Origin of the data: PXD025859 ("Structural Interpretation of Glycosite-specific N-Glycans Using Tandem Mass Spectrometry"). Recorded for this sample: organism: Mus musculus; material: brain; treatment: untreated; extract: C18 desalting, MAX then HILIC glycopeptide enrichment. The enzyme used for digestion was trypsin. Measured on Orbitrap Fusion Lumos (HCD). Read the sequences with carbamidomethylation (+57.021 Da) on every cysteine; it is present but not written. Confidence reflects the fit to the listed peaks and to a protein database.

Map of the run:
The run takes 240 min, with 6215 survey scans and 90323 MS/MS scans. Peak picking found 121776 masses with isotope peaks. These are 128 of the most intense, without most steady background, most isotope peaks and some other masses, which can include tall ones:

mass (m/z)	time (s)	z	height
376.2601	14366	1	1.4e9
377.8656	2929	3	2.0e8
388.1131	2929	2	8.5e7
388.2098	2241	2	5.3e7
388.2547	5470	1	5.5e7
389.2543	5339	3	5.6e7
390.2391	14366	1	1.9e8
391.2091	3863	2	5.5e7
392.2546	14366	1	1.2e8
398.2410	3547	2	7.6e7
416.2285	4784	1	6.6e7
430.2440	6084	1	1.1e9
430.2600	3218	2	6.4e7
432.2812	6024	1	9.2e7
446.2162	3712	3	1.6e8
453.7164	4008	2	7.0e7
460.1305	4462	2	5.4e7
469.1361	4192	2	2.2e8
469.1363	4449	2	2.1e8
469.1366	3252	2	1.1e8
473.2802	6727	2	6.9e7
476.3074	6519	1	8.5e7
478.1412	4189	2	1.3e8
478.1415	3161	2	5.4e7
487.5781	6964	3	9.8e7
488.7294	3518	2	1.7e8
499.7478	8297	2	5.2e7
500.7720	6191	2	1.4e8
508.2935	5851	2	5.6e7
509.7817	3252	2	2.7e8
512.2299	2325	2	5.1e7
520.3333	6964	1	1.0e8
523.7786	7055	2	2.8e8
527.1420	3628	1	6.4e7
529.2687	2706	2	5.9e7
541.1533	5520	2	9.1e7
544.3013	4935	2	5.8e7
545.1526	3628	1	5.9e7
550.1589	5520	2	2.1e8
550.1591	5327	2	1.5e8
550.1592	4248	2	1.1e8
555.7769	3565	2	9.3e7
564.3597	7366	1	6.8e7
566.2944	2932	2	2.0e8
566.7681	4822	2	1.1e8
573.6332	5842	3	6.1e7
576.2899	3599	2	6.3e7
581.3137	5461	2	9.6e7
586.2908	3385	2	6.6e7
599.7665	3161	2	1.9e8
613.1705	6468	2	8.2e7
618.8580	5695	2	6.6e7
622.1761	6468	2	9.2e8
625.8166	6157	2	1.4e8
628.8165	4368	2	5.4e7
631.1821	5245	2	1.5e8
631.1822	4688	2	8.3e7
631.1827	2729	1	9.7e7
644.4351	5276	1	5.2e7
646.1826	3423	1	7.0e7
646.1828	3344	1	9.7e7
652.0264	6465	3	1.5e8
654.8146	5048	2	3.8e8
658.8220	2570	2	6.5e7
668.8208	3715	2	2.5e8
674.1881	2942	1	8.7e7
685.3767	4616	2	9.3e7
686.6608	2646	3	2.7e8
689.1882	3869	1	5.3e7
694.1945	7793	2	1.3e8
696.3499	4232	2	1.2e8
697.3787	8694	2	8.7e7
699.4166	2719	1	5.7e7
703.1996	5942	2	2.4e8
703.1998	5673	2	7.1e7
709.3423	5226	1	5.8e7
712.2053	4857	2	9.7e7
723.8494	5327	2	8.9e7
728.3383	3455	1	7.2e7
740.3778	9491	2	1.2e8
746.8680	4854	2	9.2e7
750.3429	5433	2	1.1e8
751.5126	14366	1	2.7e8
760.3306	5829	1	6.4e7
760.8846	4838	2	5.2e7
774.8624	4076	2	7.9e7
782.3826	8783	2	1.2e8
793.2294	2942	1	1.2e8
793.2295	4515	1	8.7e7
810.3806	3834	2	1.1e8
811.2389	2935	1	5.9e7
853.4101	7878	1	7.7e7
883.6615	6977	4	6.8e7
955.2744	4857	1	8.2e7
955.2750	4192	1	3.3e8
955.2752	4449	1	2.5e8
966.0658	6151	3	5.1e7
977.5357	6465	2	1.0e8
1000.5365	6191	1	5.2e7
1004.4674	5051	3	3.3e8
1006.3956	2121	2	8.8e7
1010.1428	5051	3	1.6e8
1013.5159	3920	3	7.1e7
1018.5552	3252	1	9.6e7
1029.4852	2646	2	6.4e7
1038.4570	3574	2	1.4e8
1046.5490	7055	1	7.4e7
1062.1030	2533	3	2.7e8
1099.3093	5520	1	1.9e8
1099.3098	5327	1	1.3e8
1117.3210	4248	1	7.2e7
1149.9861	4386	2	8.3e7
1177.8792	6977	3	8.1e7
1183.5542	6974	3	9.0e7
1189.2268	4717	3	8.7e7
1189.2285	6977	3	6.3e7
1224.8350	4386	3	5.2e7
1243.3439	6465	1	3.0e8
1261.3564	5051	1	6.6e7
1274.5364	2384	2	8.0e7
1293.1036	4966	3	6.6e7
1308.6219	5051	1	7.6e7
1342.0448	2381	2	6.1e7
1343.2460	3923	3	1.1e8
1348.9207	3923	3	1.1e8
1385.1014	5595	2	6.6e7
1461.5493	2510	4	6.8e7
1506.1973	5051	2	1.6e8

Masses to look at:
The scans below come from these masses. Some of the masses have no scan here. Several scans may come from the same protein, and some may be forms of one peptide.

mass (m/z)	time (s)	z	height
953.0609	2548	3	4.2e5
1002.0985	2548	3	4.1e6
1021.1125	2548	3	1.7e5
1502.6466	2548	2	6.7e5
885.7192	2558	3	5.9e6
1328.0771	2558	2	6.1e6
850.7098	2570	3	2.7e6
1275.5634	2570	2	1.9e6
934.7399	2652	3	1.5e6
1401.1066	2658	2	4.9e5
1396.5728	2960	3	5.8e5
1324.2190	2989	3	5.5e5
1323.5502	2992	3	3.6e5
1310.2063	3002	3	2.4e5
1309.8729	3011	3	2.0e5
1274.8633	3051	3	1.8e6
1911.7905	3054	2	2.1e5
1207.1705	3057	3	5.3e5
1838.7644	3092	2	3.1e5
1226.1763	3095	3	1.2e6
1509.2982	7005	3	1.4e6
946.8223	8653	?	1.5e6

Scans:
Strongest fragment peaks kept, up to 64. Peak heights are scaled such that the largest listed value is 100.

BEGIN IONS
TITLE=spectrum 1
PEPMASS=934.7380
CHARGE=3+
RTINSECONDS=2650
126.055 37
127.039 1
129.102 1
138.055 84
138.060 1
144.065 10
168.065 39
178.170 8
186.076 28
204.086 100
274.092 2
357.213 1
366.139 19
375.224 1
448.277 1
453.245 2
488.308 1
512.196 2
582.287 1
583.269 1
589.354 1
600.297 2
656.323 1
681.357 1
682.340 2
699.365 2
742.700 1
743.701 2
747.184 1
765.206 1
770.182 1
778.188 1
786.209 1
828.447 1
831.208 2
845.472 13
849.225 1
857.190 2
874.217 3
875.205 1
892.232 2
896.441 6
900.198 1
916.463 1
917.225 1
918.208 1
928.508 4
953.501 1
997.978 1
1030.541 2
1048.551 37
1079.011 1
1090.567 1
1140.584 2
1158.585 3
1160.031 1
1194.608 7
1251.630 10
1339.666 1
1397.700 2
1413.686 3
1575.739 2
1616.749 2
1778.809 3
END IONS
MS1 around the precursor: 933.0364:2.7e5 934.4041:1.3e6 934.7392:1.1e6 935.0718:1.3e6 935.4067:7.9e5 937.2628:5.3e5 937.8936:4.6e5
Labelled peaks: 375.224 = y3, 488.308 = y4, 589.354 = y5, 600.297 = b6, 699.365 = b7, 129.102 = y1-H2O, 357.213 = y3-H2O, 453.245 = b5-H2O, 582.287 = b6-H2O, 583.269 = b6-NH3, 681.357 = b7-H2O, 682.340 = b7-NH3, 138.055 = oxonium HexNAc fragment, 144.065 = oxonium HexNAc fragment, 168.065 = oxonium HexNAc-2H2O, 186.076 = oxonium HexNAc-H2O, 204.086 = oxonium HexNAc, 366.139 = oxonium HexHexNAc, 512.196 = oxonium HexHexNAcFuc, 845.472 = Y0, 1048.551 = Y1, 1194.608 = Y1+Fuc, 1251.630 = Y2, 1413.686 = Y3, 1575.739 = Y4
Proposed peptides: {"ANATIEVK plus an N-glycan near 1956 Da; its composition is open, taking the precursor as the M+1 isotope peak": 0.90}

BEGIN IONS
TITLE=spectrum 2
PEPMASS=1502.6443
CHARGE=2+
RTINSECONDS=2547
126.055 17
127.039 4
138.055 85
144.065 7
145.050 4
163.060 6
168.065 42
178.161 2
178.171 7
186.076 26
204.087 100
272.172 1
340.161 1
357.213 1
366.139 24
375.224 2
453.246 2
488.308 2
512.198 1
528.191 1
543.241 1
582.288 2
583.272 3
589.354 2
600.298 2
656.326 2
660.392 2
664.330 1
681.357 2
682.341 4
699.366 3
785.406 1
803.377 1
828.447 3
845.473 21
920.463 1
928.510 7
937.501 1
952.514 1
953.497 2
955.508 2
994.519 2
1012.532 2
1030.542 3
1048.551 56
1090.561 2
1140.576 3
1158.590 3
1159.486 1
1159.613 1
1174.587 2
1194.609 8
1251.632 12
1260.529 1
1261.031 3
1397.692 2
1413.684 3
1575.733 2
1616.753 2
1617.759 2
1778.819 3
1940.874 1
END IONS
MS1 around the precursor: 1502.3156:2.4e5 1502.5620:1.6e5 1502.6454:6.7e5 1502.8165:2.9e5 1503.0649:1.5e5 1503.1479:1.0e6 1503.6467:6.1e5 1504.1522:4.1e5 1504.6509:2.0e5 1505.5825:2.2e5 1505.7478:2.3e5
Labelled peaks: 375.224 = y3, 488.308 = y4, 589.354 = y5, 660.392 = y6, 600.298 = b6, 699.366 = b7, 357.213 = y3-H2O, 340.161 = b4-H2O, 453.246 = b5-H2O, 582.288 = b6-H2O, 583.272 = b6-NH3, 681.357 = b7-H2O, 682.341 = b7-NH3, 138.055 = oxonium HexNAc fragment, 144.065 = oxonium HexNAc fragment, 168.065 = oxonium HexNAc-2H2O, 186.076 = oxonium HexNAc-H2O, 204.087 = oxonium HexNAc, 366.139 = oxonium HexHexNAc, 512.198 = oxonium HexHexNAcFuc, 528.191 = oxonium Hex2HexNAc, 845.473 = Y0, 1048.551 = Y1, 1194.609 = Y1+Fuc, 1251.632 = Y2, 1397.692 = Y2+Fuc, 1413.684 = Y3, 1575.733 = Y4
Proposed peptides: {"ANATIEVK with an N-glycan of about 2159 Da, composition not settled": 0.90}

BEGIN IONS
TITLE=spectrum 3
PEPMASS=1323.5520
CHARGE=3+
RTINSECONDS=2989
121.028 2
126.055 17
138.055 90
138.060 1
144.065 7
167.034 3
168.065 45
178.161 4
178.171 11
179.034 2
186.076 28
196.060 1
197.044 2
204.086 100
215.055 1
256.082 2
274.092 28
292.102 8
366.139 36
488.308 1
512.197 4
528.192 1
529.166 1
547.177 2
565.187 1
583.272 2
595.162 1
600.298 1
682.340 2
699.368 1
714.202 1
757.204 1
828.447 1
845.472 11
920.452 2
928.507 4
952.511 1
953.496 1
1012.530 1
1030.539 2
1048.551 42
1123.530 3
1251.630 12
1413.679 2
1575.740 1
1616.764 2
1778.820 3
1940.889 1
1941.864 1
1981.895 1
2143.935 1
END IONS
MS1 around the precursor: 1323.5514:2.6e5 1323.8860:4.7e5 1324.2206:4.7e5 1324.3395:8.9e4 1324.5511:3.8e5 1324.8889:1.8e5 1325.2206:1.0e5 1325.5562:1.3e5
Labelled peaks: 488.308 = y4, 600.298 = b6, 699.368 = b7, 583.272 = b6-NH3, 682.340 = b7-NH3, 138.055 = oxonium HexNAc fragment, 144.065 = oxonium HexNAc fragment, 168.065 = oxonium HexNAc-2H2O, 186.076 = oxonium HexNAc-H2O, 204.086 = oxonium HexNAc, 274.092 = oxonium NeuAc-H2O, 292.102 = oxonium NeuAc, 366.139 = oxonium HexHexNAc, 512.197 = oxonium HexHexNAcFuc, 528.192 = oxonium Hex2HexNAc, 845.472 = Y0, 1048.551 = Y1, 1251.630 = Y2, 1413.679 = Y3, 1575.740 = Y4
Proposed peptides: {"ANATIEVK plus an N-glycan near 3123 Da; its composition is open": 0.90}

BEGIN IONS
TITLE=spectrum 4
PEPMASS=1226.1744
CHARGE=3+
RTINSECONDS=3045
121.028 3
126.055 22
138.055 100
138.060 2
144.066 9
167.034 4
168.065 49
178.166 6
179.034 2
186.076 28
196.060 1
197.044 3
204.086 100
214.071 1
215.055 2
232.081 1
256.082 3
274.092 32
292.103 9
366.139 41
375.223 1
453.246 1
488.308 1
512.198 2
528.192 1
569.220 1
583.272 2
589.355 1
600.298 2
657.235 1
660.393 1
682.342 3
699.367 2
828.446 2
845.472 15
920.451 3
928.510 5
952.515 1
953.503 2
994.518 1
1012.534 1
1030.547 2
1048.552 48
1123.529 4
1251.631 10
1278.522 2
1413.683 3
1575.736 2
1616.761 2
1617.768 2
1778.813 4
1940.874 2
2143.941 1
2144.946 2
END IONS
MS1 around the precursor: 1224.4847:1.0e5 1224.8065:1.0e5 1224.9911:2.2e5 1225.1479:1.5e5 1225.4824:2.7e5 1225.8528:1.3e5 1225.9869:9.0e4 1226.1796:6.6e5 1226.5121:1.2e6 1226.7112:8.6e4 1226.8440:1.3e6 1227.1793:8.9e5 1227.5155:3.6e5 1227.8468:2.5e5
Labelled peaks: 375.223 = y3, 488.308 = y4, 589.355 = y5, 660.393 = y6, 600.298 = b6, 699.367 = b7, 453.246 = b5-H2O, 583.272 = b6-NH3, 682.342 = b7-NH3, 138.055 = oxonium HexNAc fragment, 144.066 = oxonium HexNAc fragment, 168.065 = oxonium HexNAc-2H2O, 186.076 = oxonium HexNAc-H2O, 204.086 = oxonium HexNAc, 274.092 = oxonium NeuAc-H2O, 292.103 = oxonium NeuAc, 366.139 = oxonium HexHexNAc, 512.198 = oxonium HexHexNAcFuc, 528.192 = oxonium Hex2HexNAc, 657.235 = oxonium HexHexNAcNeuAc, 845.472 = Y0, 1048.552 = Y1, 1251.631 = Y2, 1413.683 = Y3, 1575.736 = Y4
Proposed peptides: {"AN[Glycan:HexNAc7Hex6Fuc1NeuAc1]ATIEVK": 0.90}

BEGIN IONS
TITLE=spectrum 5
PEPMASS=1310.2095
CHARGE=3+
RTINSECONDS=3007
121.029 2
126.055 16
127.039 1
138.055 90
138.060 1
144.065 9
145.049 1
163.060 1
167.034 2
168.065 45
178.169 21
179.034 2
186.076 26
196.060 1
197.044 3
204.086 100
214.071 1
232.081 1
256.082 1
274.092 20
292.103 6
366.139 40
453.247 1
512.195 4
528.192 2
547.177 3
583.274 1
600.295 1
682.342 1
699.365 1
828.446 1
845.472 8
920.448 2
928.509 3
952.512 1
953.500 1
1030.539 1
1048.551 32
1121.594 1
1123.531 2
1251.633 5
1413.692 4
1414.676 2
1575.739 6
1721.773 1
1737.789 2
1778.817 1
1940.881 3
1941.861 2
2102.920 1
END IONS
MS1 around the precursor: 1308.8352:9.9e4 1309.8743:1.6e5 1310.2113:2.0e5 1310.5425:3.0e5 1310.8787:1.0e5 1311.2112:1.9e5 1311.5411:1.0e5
Labelled peaks: 600.295 = b6, 699.365 = b7, 453.247 = b5-H2O, 583.274 = b6-NH3, 682.342 = b7-NH3, 138.055 = oxonium HexNAc fragment, 144.065 = oxonium HexNAc fragment, 168.065 = oxonium HexNAc-2H2O, 186.076 = oxonium HexNAc-H2O, 204.086 = oxonium HexNAc, 274.092 = oxonium NeuAc-H2O, 292.103 = oxonium NeuAc, 366.139 = oxonium HexHexNAc, 512.195 = oxonium HexHexNAcFuc, 528.192 = oxonium Hex2HexNAc, 845.472 = Y0, 1048.551 = Y1, 1251.633 = Y2, 1413.692 = Y3, 1575.739 = Y4, 1737.789 = Y5
Proposed peptides: {"ANATIEVK carrying about 3082 Da of N-glycan of unsettled composition, taking the precursor as the M+1 isotope peak": 0.90}

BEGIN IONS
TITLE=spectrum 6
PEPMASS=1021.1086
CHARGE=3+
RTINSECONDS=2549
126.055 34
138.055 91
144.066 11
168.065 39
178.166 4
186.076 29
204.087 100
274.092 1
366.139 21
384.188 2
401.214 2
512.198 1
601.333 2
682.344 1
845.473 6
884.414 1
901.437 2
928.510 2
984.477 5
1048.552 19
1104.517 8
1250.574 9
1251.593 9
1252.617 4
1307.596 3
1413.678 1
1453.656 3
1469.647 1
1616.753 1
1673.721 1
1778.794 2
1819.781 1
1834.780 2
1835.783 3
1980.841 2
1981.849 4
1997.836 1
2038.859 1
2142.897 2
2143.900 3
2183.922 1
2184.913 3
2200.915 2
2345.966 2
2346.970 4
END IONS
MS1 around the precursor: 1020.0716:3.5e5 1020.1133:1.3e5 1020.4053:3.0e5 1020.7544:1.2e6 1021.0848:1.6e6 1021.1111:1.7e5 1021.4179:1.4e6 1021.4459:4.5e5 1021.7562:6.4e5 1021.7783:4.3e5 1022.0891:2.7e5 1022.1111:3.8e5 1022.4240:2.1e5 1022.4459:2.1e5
Labelled peaks: no ion series assigned
Proposed peptides: no confident match

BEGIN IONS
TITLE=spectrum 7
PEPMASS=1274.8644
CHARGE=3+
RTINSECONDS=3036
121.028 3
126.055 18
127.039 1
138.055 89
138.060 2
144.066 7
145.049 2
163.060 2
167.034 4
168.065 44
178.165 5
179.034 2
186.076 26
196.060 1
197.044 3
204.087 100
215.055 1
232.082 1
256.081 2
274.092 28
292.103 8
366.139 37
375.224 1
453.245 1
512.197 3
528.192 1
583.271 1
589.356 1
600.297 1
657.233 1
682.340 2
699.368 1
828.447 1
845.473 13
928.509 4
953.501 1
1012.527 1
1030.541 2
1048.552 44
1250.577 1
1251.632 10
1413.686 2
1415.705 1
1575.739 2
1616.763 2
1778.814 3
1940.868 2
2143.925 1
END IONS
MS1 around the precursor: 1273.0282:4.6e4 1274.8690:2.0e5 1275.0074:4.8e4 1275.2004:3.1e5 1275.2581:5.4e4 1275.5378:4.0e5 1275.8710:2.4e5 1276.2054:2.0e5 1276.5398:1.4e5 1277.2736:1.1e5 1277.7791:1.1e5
Labelled peaks: 375.224 = y3, 589.356 = y5, 600.297 = b6, 699.368 = b7, 453.245 = b5-H2O, 583.271 = b6-NH3, 682.340 = b7-NH3, 138.055 = oxonium HexNAc fragment, 144.066 = oxonium HexNAc fragment, 168.065 = oxonium HexNAc-2H2O, 186.076 = oxonium HexNAc-H2O, 204.087 = oxonium HexNAc, 274.092 = oxonium NeuAc-H2O, 292.103 = oxonium NeuAc, 366.139 = oxonium HexHexNAc, 512.197 = oxonium HexHexNAcFuc, 528.192 = oxonium Hex2HexNAc, 657.233 = oxonium HexHexNAcNeuAc, 845.473 = Y0, 1048.552 = Y1, 1251.632 = Y2, 1413.686 = Y3, 1575.739 = Y4
Proposed peptides: {"ANATIEVK, glycosylated (about 2977 Da of glycan, composition uncertain)": 0.90}

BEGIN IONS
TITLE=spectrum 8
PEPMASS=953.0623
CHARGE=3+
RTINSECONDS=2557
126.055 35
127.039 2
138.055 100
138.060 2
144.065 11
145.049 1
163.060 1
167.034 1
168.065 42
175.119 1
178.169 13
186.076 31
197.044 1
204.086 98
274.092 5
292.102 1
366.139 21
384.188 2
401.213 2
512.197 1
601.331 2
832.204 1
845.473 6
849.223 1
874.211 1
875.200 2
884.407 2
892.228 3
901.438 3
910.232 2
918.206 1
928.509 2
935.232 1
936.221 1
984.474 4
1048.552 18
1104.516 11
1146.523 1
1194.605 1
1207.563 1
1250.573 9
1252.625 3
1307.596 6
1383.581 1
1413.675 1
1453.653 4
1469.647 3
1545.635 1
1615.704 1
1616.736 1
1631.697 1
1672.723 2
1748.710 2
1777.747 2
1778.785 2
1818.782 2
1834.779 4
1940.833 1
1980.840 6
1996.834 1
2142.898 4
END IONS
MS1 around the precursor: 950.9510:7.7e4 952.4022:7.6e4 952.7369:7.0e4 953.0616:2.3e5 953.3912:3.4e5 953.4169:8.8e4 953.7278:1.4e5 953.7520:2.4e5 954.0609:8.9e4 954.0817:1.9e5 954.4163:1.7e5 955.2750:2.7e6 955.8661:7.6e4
Labelled peaks: no ion series assigned
Proposed peptides: no confident match

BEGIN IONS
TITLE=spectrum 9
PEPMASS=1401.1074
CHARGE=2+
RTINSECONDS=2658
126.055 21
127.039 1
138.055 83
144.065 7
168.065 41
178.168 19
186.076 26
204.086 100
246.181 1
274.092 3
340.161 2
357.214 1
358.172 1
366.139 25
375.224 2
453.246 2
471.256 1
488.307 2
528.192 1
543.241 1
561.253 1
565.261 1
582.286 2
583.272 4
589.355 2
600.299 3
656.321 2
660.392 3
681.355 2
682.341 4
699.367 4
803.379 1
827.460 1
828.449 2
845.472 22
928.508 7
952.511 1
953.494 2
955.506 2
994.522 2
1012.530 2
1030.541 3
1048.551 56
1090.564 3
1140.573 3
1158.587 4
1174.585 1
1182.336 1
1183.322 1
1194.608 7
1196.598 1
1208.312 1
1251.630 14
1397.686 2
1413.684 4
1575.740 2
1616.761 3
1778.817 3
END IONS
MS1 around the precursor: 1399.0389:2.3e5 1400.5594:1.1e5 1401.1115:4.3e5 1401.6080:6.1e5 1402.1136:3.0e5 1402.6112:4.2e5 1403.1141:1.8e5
Labelled peaks: 246.181 = y2, 375.224 = y3, 488.307 = y4, 589.355 = y5, 660.392 = y6, 358.172 = b4, 471.256 = b5, 600.299 = b6, 699.367 = b7, 357.214 = y3-H2O, 340.161 = b4-H2O, 453.246 = b5-H2O, 582.286 = b6-H2O, 583.272 = b6-NH3, 681.355 = b7-H2O, 682.341 = b7-NH3, 138.055 = oxonium HexNAc fragment, 144.065 = oxonium HexNAc fragment, 168.065 = oxonium HexNAc-2H2O, 186.076 = oxonium HexNAc-H2O, 204.086 = oxonium HexNAc, 366.139 = oxonium HexHexNAc, 528.192 = oxonium Hex2HexNAc, 845.472 = Y0, 1048.551 = Y1, 1194.608 = Y1+Fuc, 1251.630 = Y2, 1397.686 = Y2+Fuc, 1413.684 = Y3, 1575.740 = Y4
Proposed peptides: {"ANATIEVK plus an N-glycan near 1956 Da; its composition is open": 0.90}

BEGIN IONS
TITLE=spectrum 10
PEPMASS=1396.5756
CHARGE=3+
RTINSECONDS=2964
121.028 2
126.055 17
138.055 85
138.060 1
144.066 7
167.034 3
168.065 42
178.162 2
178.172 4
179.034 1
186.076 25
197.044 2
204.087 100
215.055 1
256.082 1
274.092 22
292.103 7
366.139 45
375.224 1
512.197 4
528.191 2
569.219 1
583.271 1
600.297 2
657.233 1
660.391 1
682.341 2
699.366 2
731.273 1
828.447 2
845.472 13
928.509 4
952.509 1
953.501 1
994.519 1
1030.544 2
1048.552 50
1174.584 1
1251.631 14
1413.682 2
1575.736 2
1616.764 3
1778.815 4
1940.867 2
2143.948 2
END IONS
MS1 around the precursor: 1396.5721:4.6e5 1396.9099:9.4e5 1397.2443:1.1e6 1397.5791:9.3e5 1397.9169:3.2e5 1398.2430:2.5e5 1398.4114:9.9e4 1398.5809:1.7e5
Labelled peaks: 375.224 = y3, 660.391 = y6, 600.297 = b6, 699.366 = b7, 583.271 = b6-NH3, 682.341 = b7-NH3, 138.055 = oxonium HexNAc fragment, 144.066 = oxonium HexNAc fragment, 168.065 = oxonium HexNAc-2H2O, 186.076 = oxonium HexNAc-H2O, 204.087 = oxonium HexNAc, 274.092 = oxonium NeuAc-H2O, 292.103 = oxonium NeuAc, 366.139 = oxonium HexHexNAc, 512.197 = oxonium HexHexNAcFuc, 528.191 = oxonium Hex2HexNAc, 657.233 = oxonium HexHexNAcNeuAc, 845.472 = Y0, 1048.552 = Y1, 1251.631 = Y2, 1413.682 = Y3, 1575.736 = Y4
Proposed peptides: {"ANATIEVK carrying about 3340 Da of N-glycan of unsettled composition, taking the precursor as the M+2 isotope peak": 0.90}

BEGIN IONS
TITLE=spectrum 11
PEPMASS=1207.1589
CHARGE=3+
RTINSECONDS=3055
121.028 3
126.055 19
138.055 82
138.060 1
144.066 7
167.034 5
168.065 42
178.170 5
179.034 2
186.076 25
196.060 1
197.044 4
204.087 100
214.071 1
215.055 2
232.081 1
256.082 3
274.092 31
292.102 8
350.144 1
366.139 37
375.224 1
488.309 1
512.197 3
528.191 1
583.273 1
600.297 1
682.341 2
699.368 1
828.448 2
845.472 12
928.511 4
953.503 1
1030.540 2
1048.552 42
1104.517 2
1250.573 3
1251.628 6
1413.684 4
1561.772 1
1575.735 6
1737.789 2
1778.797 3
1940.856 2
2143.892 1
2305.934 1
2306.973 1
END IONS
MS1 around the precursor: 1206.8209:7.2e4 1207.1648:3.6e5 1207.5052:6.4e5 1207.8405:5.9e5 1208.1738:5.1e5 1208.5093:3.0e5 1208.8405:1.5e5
Labelled peaks: 375.224 = y3, 488.309 = y4, 600.297 = b6, 699.368 = b7, 583.273 = b6-NH3, 682.341 = b7-NH3, 138.055 = oxonium HexNAc fragment, 144.066 = oxonium HexNAc fragment, 168.065 = oxonium HexNAc-2H2O, 186.076 = oxonium HexNAc-H2O, 204.087 = oxonium HexNAc, 274.092 = oxonium NeuAc-H2O, 292.102 = oxonium NeuAc, 366.139 = oxonium HexHexNAc, 512.197 = oxonium HexHexNAcFuc, 528.191 = oxonium Hex2HexNAc, 845.472 = Y0, 1048.552 = Y1, 1251.628 = Y2, 1413.684 = Y3, 1575.735 = Y4, 1737.789 = Y5
Proposed peptides: {"ANATIEVK carrying about 2774 Da of N-glycan of unsettled composition": 0.90}

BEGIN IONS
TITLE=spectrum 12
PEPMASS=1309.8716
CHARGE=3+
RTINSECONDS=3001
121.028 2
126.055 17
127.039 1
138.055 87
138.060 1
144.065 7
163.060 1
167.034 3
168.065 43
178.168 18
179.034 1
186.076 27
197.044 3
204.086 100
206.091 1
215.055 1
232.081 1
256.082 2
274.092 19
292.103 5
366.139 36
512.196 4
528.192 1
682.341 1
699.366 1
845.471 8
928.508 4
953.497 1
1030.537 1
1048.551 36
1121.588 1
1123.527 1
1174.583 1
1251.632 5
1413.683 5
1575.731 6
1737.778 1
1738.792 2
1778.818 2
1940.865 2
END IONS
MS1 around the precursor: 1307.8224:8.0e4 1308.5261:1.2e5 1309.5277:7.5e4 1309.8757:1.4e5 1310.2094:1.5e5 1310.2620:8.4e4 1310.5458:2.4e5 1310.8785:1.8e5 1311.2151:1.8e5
Labelled peaks: no ion series assigned
Proposed peptides: not identified

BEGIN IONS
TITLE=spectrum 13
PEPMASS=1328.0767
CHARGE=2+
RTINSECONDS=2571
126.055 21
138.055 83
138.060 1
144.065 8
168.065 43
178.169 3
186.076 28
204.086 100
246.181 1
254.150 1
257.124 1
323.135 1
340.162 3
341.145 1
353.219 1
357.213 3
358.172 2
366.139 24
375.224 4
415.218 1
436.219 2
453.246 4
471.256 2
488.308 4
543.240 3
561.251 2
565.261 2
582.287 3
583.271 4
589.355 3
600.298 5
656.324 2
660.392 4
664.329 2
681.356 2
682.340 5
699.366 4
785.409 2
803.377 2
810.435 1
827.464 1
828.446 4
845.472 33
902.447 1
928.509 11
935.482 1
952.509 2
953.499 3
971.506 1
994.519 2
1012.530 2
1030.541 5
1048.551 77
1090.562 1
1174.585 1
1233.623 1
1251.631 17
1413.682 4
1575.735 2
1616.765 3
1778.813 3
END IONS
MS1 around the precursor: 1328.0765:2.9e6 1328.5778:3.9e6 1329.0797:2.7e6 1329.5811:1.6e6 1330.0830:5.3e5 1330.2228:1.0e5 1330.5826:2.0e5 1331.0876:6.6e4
Labelled peaks: 246.181 = y2, 375.224 = y3, 488.308 = y4, 589.355 = y5, 660.392 = y6, 257.124 = b3, 358.172 = b4, 471.256 = b5, 600.298 = b6, 699.366 = b7, 357.213 = y3-H2O, 340.162 = b4-H2O, 341.145 = b4-NH3, 453.246 = b5-H2O, 582.287 = b6-H2O, 583.271 = b6-NH3, 681.356 = b7-H2O, 682.340 = b7-NH3, 138.055 = oxonium HexNAc fragment, 144.065 = oxonium HexNAc fragment, 168.065 = oxonium HexNAc-2H2O, 186.076 = oxonium HexNAc-H2O, 204.086 = oxonium HexNAc, 366.139 = oxonium HexHexNAc, 845.472 = Y0, 1048.551 = Y1, 1251.631 = Y2, 1413.682 = Y3, 1575.735 = Y4, 415.218 = internal-ATIE
Proposed peptides: {"ANATIEVK, glycosylated (about 1810 Da of glycan, composition uncertain)": 0.90}

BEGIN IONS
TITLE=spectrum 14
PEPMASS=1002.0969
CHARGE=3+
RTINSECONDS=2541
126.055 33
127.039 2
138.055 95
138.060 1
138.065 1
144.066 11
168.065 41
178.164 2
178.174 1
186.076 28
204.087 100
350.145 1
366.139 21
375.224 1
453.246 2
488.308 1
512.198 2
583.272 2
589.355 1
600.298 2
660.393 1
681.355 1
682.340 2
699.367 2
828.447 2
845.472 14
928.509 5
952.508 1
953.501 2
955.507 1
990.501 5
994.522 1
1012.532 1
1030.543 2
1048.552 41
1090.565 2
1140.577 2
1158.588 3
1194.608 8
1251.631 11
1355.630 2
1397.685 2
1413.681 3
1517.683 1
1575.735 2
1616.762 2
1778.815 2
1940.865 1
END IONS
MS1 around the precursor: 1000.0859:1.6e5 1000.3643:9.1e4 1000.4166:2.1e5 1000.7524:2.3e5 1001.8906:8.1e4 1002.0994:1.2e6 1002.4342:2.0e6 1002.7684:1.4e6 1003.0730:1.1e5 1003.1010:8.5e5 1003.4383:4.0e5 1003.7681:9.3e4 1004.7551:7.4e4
Labelled peaks: 375.224 = y3, 488.308 = y4, 589.355 = y5, 660.393 = y6, 600.298 = b6, 699.367 = b7, 453.246 = b5-H2O, 583.272 = b6-NH3, 681.355 = b7-H2O, 682.340 = b7-NH3, 138.055 = oxonium HexNAc fragment, 144.066 = oxonium HexNAc fragment, 168.065 = oxonium HexNAc-2H2O, 186.076 = oxonium HexNAc-H2O, 204.087 = oxonium HexNAc, 366.139 = oxonium HexHexNAc, 512.198 = oxonium HexHexNAcFuc, 845.472 = Y0, 1048.552 = Y1, 1194.608 = Y1+Fuc, 1251.631 = Y2, 1397.685 = Y2+Fuc, 1413.681 = Y3, 1575.735 = Y4
Proposed peptides: {"ANATIEVK carrying about 2159 Da of N-glycan of unsettled composition": 0.90}

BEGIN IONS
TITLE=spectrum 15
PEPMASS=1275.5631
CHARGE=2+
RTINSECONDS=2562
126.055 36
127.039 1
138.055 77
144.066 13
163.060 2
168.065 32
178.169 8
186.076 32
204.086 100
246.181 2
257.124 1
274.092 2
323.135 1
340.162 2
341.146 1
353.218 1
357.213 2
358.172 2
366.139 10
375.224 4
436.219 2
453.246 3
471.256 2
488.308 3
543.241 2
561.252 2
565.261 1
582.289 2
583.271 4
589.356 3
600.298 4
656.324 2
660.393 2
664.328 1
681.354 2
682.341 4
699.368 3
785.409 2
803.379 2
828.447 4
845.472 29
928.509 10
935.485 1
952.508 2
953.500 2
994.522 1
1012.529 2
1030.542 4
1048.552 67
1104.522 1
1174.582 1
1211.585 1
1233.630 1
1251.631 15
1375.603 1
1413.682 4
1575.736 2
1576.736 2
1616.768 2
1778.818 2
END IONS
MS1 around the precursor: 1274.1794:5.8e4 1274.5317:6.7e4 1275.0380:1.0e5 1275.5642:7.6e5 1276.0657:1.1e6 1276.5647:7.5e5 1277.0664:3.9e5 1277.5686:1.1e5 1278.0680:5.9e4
Labelled peaks: 246.181 = y2, 375.224 = y3, 488.308 = y4, 589.356 = y5, 660.393 = y6, 257.124 = b3, 358.172 = b4, 471.256 = b5, 600.298 = b6, 699.368 = b7, 357.213 = y3-H2O, 340.162 = b4-H2O, 341.146 = b4-NH3, 453.246 = b5-H2O, 582.289 = b6-H2O, 583.271 = b6-NH3, 681.354 = b7-H2O, 682.341 = b7-NH3, 138.055 = oxonium HexNAc fragment, 144.066 = oxonium HexNAc fragment, 168.065 = oxonium HexNAc-2H2O, 186.076 = oxonium HexNAc-H2O, 204.086 = oxonium HexNAc, 366.139 = oxonium HexHexNAc, 845.472 = Y0, 1048.552 = Y1, 1251.631 = Y2, 1413.682 = Y3, 1575.736 = Y4, 1576.736 = Y4+i
Proposed peptides: {"AN[Glycan:HexNAc6Hex3]ATIEVK": 0.90}

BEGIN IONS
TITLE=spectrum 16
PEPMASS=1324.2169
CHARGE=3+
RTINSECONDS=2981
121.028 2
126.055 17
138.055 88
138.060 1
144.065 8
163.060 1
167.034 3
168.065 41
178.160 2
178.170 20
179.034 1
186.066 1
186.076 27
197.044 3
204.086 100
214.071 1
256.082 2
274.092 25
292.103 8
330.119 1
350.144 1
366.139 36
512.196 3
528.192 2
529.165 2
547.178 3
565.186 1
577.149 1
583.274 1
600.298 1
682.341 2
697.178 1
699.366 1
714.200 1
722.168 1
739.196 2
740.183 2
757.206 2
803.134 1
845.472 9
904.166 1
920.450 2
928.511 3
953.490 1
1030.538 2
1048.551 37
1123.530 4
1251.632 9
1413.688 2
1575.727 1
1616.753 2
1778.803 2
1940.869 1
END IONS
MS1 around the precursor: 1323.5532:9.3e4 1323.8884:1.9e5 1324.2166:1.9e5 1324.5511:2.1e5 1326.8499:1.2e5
Labelled peaks: 600.298 = b6, 699.366 = b7, 583.274 = b6-NH3, 682.341 = b7-NH3, 138.055 = oxonium HexNAc fragment, 144.065 = oxonium HexNAc fragment, 168.065 = oxonium HexNAc-2H2O, 186.076 = oxonium HexNAc-H2O, 204.086 = oxonium HexNAc, 274.092 = oxonium NeuAc-H2O, 292.103 = oxonium NeuAc, 366.139 = oxonium HexHexNAc, 512.196 = oxonium HexHexNAcFuc, 528.192 = oxonium Hex2HexNAc, 845.472 = Y0, 1048.551 = Y1, 1251.632 = Y2, 1413.688 = Y3, 1575.727 = Y4
Proposed peptides: {"ANATIEVK carrying about 3123 Da of N-glycan of unsettled composition, taking the precursor as the M+2 isotope peak": 0.90}

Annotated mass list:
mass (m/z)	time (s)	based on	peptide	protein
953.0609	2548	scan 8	not assigned	-
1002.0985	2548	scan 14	ANATIEVK plus an N-glycan near 2159 Da; its composition is open	Nptn
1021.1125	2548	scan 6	not assigned	-
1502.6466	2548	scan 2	ANATIEVK carrying about 2159 Da of N-glycan of unsettled composition	Nptn
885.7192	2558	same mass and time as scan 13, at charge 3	ANATIEVK with an N-glycan of about 1810 Da, composition not settled	Nptn
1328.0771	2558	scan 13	ANATIEVK plus an N-glycan near 1810 Da; its composition is open	Nptn
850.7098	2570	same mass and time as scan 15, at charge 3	AN[Glycan:HexNAc6Hex3]ATIEVK	Nptn
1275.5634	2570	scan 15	AN[Glycan:HexNAc6Hex3]ATIEVK	Nptn
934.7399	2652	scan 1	ANATIEVK, glycosylated (about 1956 Da of glycan, composition uncertain), taking the precursor as the M+1 isotope peak	Nptn
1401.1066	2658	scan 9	ANATIEVK carrying about 1956 Da of N-glycan of unsettled composition	Nptn
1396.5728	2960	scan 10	ANATIEVK, glycosylated (about 3340 Da of glycan, composition uncertain), taking the precursor as the M+2 isotope peak	Nptn
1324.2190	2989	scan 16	ANATIEVK plus an N-glycan near 3123 Da; its composition is open, taking the precursor as the M+2 isotope peak	Nptn
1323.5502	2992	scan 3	ANATIEVK plus an N-glycan near 3123 Da; its composition is open	Nptn
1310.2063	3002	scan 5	ANATIEVK carrying about 3082 Da of N-glycan of unsettled composition, taking the precursor as the M+1 isotope peak	Nptn
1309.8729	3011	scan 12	not assigned	-
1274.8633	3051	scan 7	ANATIEVK carrying about 2977 Da of N-glycan of unsettled composition	Nptn
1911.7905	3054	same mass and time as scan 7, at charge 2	ANATIEVK, glycosylated (about 2977 Da of glycan, composition uncertain)	Nptn
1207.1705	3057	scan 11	ANATIEVK, glycosylated (about 2774 Da of glycan, composition uncertain)	Nptn
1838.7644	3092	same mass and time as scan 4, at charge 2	AN[Glycan:HexNAc7Hex6Fuc1NeuAc1]ATIEVK	Nptn
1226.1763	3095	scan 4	AN[Glycan:HexNAc7Hex6Fuc1NeuAc1]ATIEVK	Nptn
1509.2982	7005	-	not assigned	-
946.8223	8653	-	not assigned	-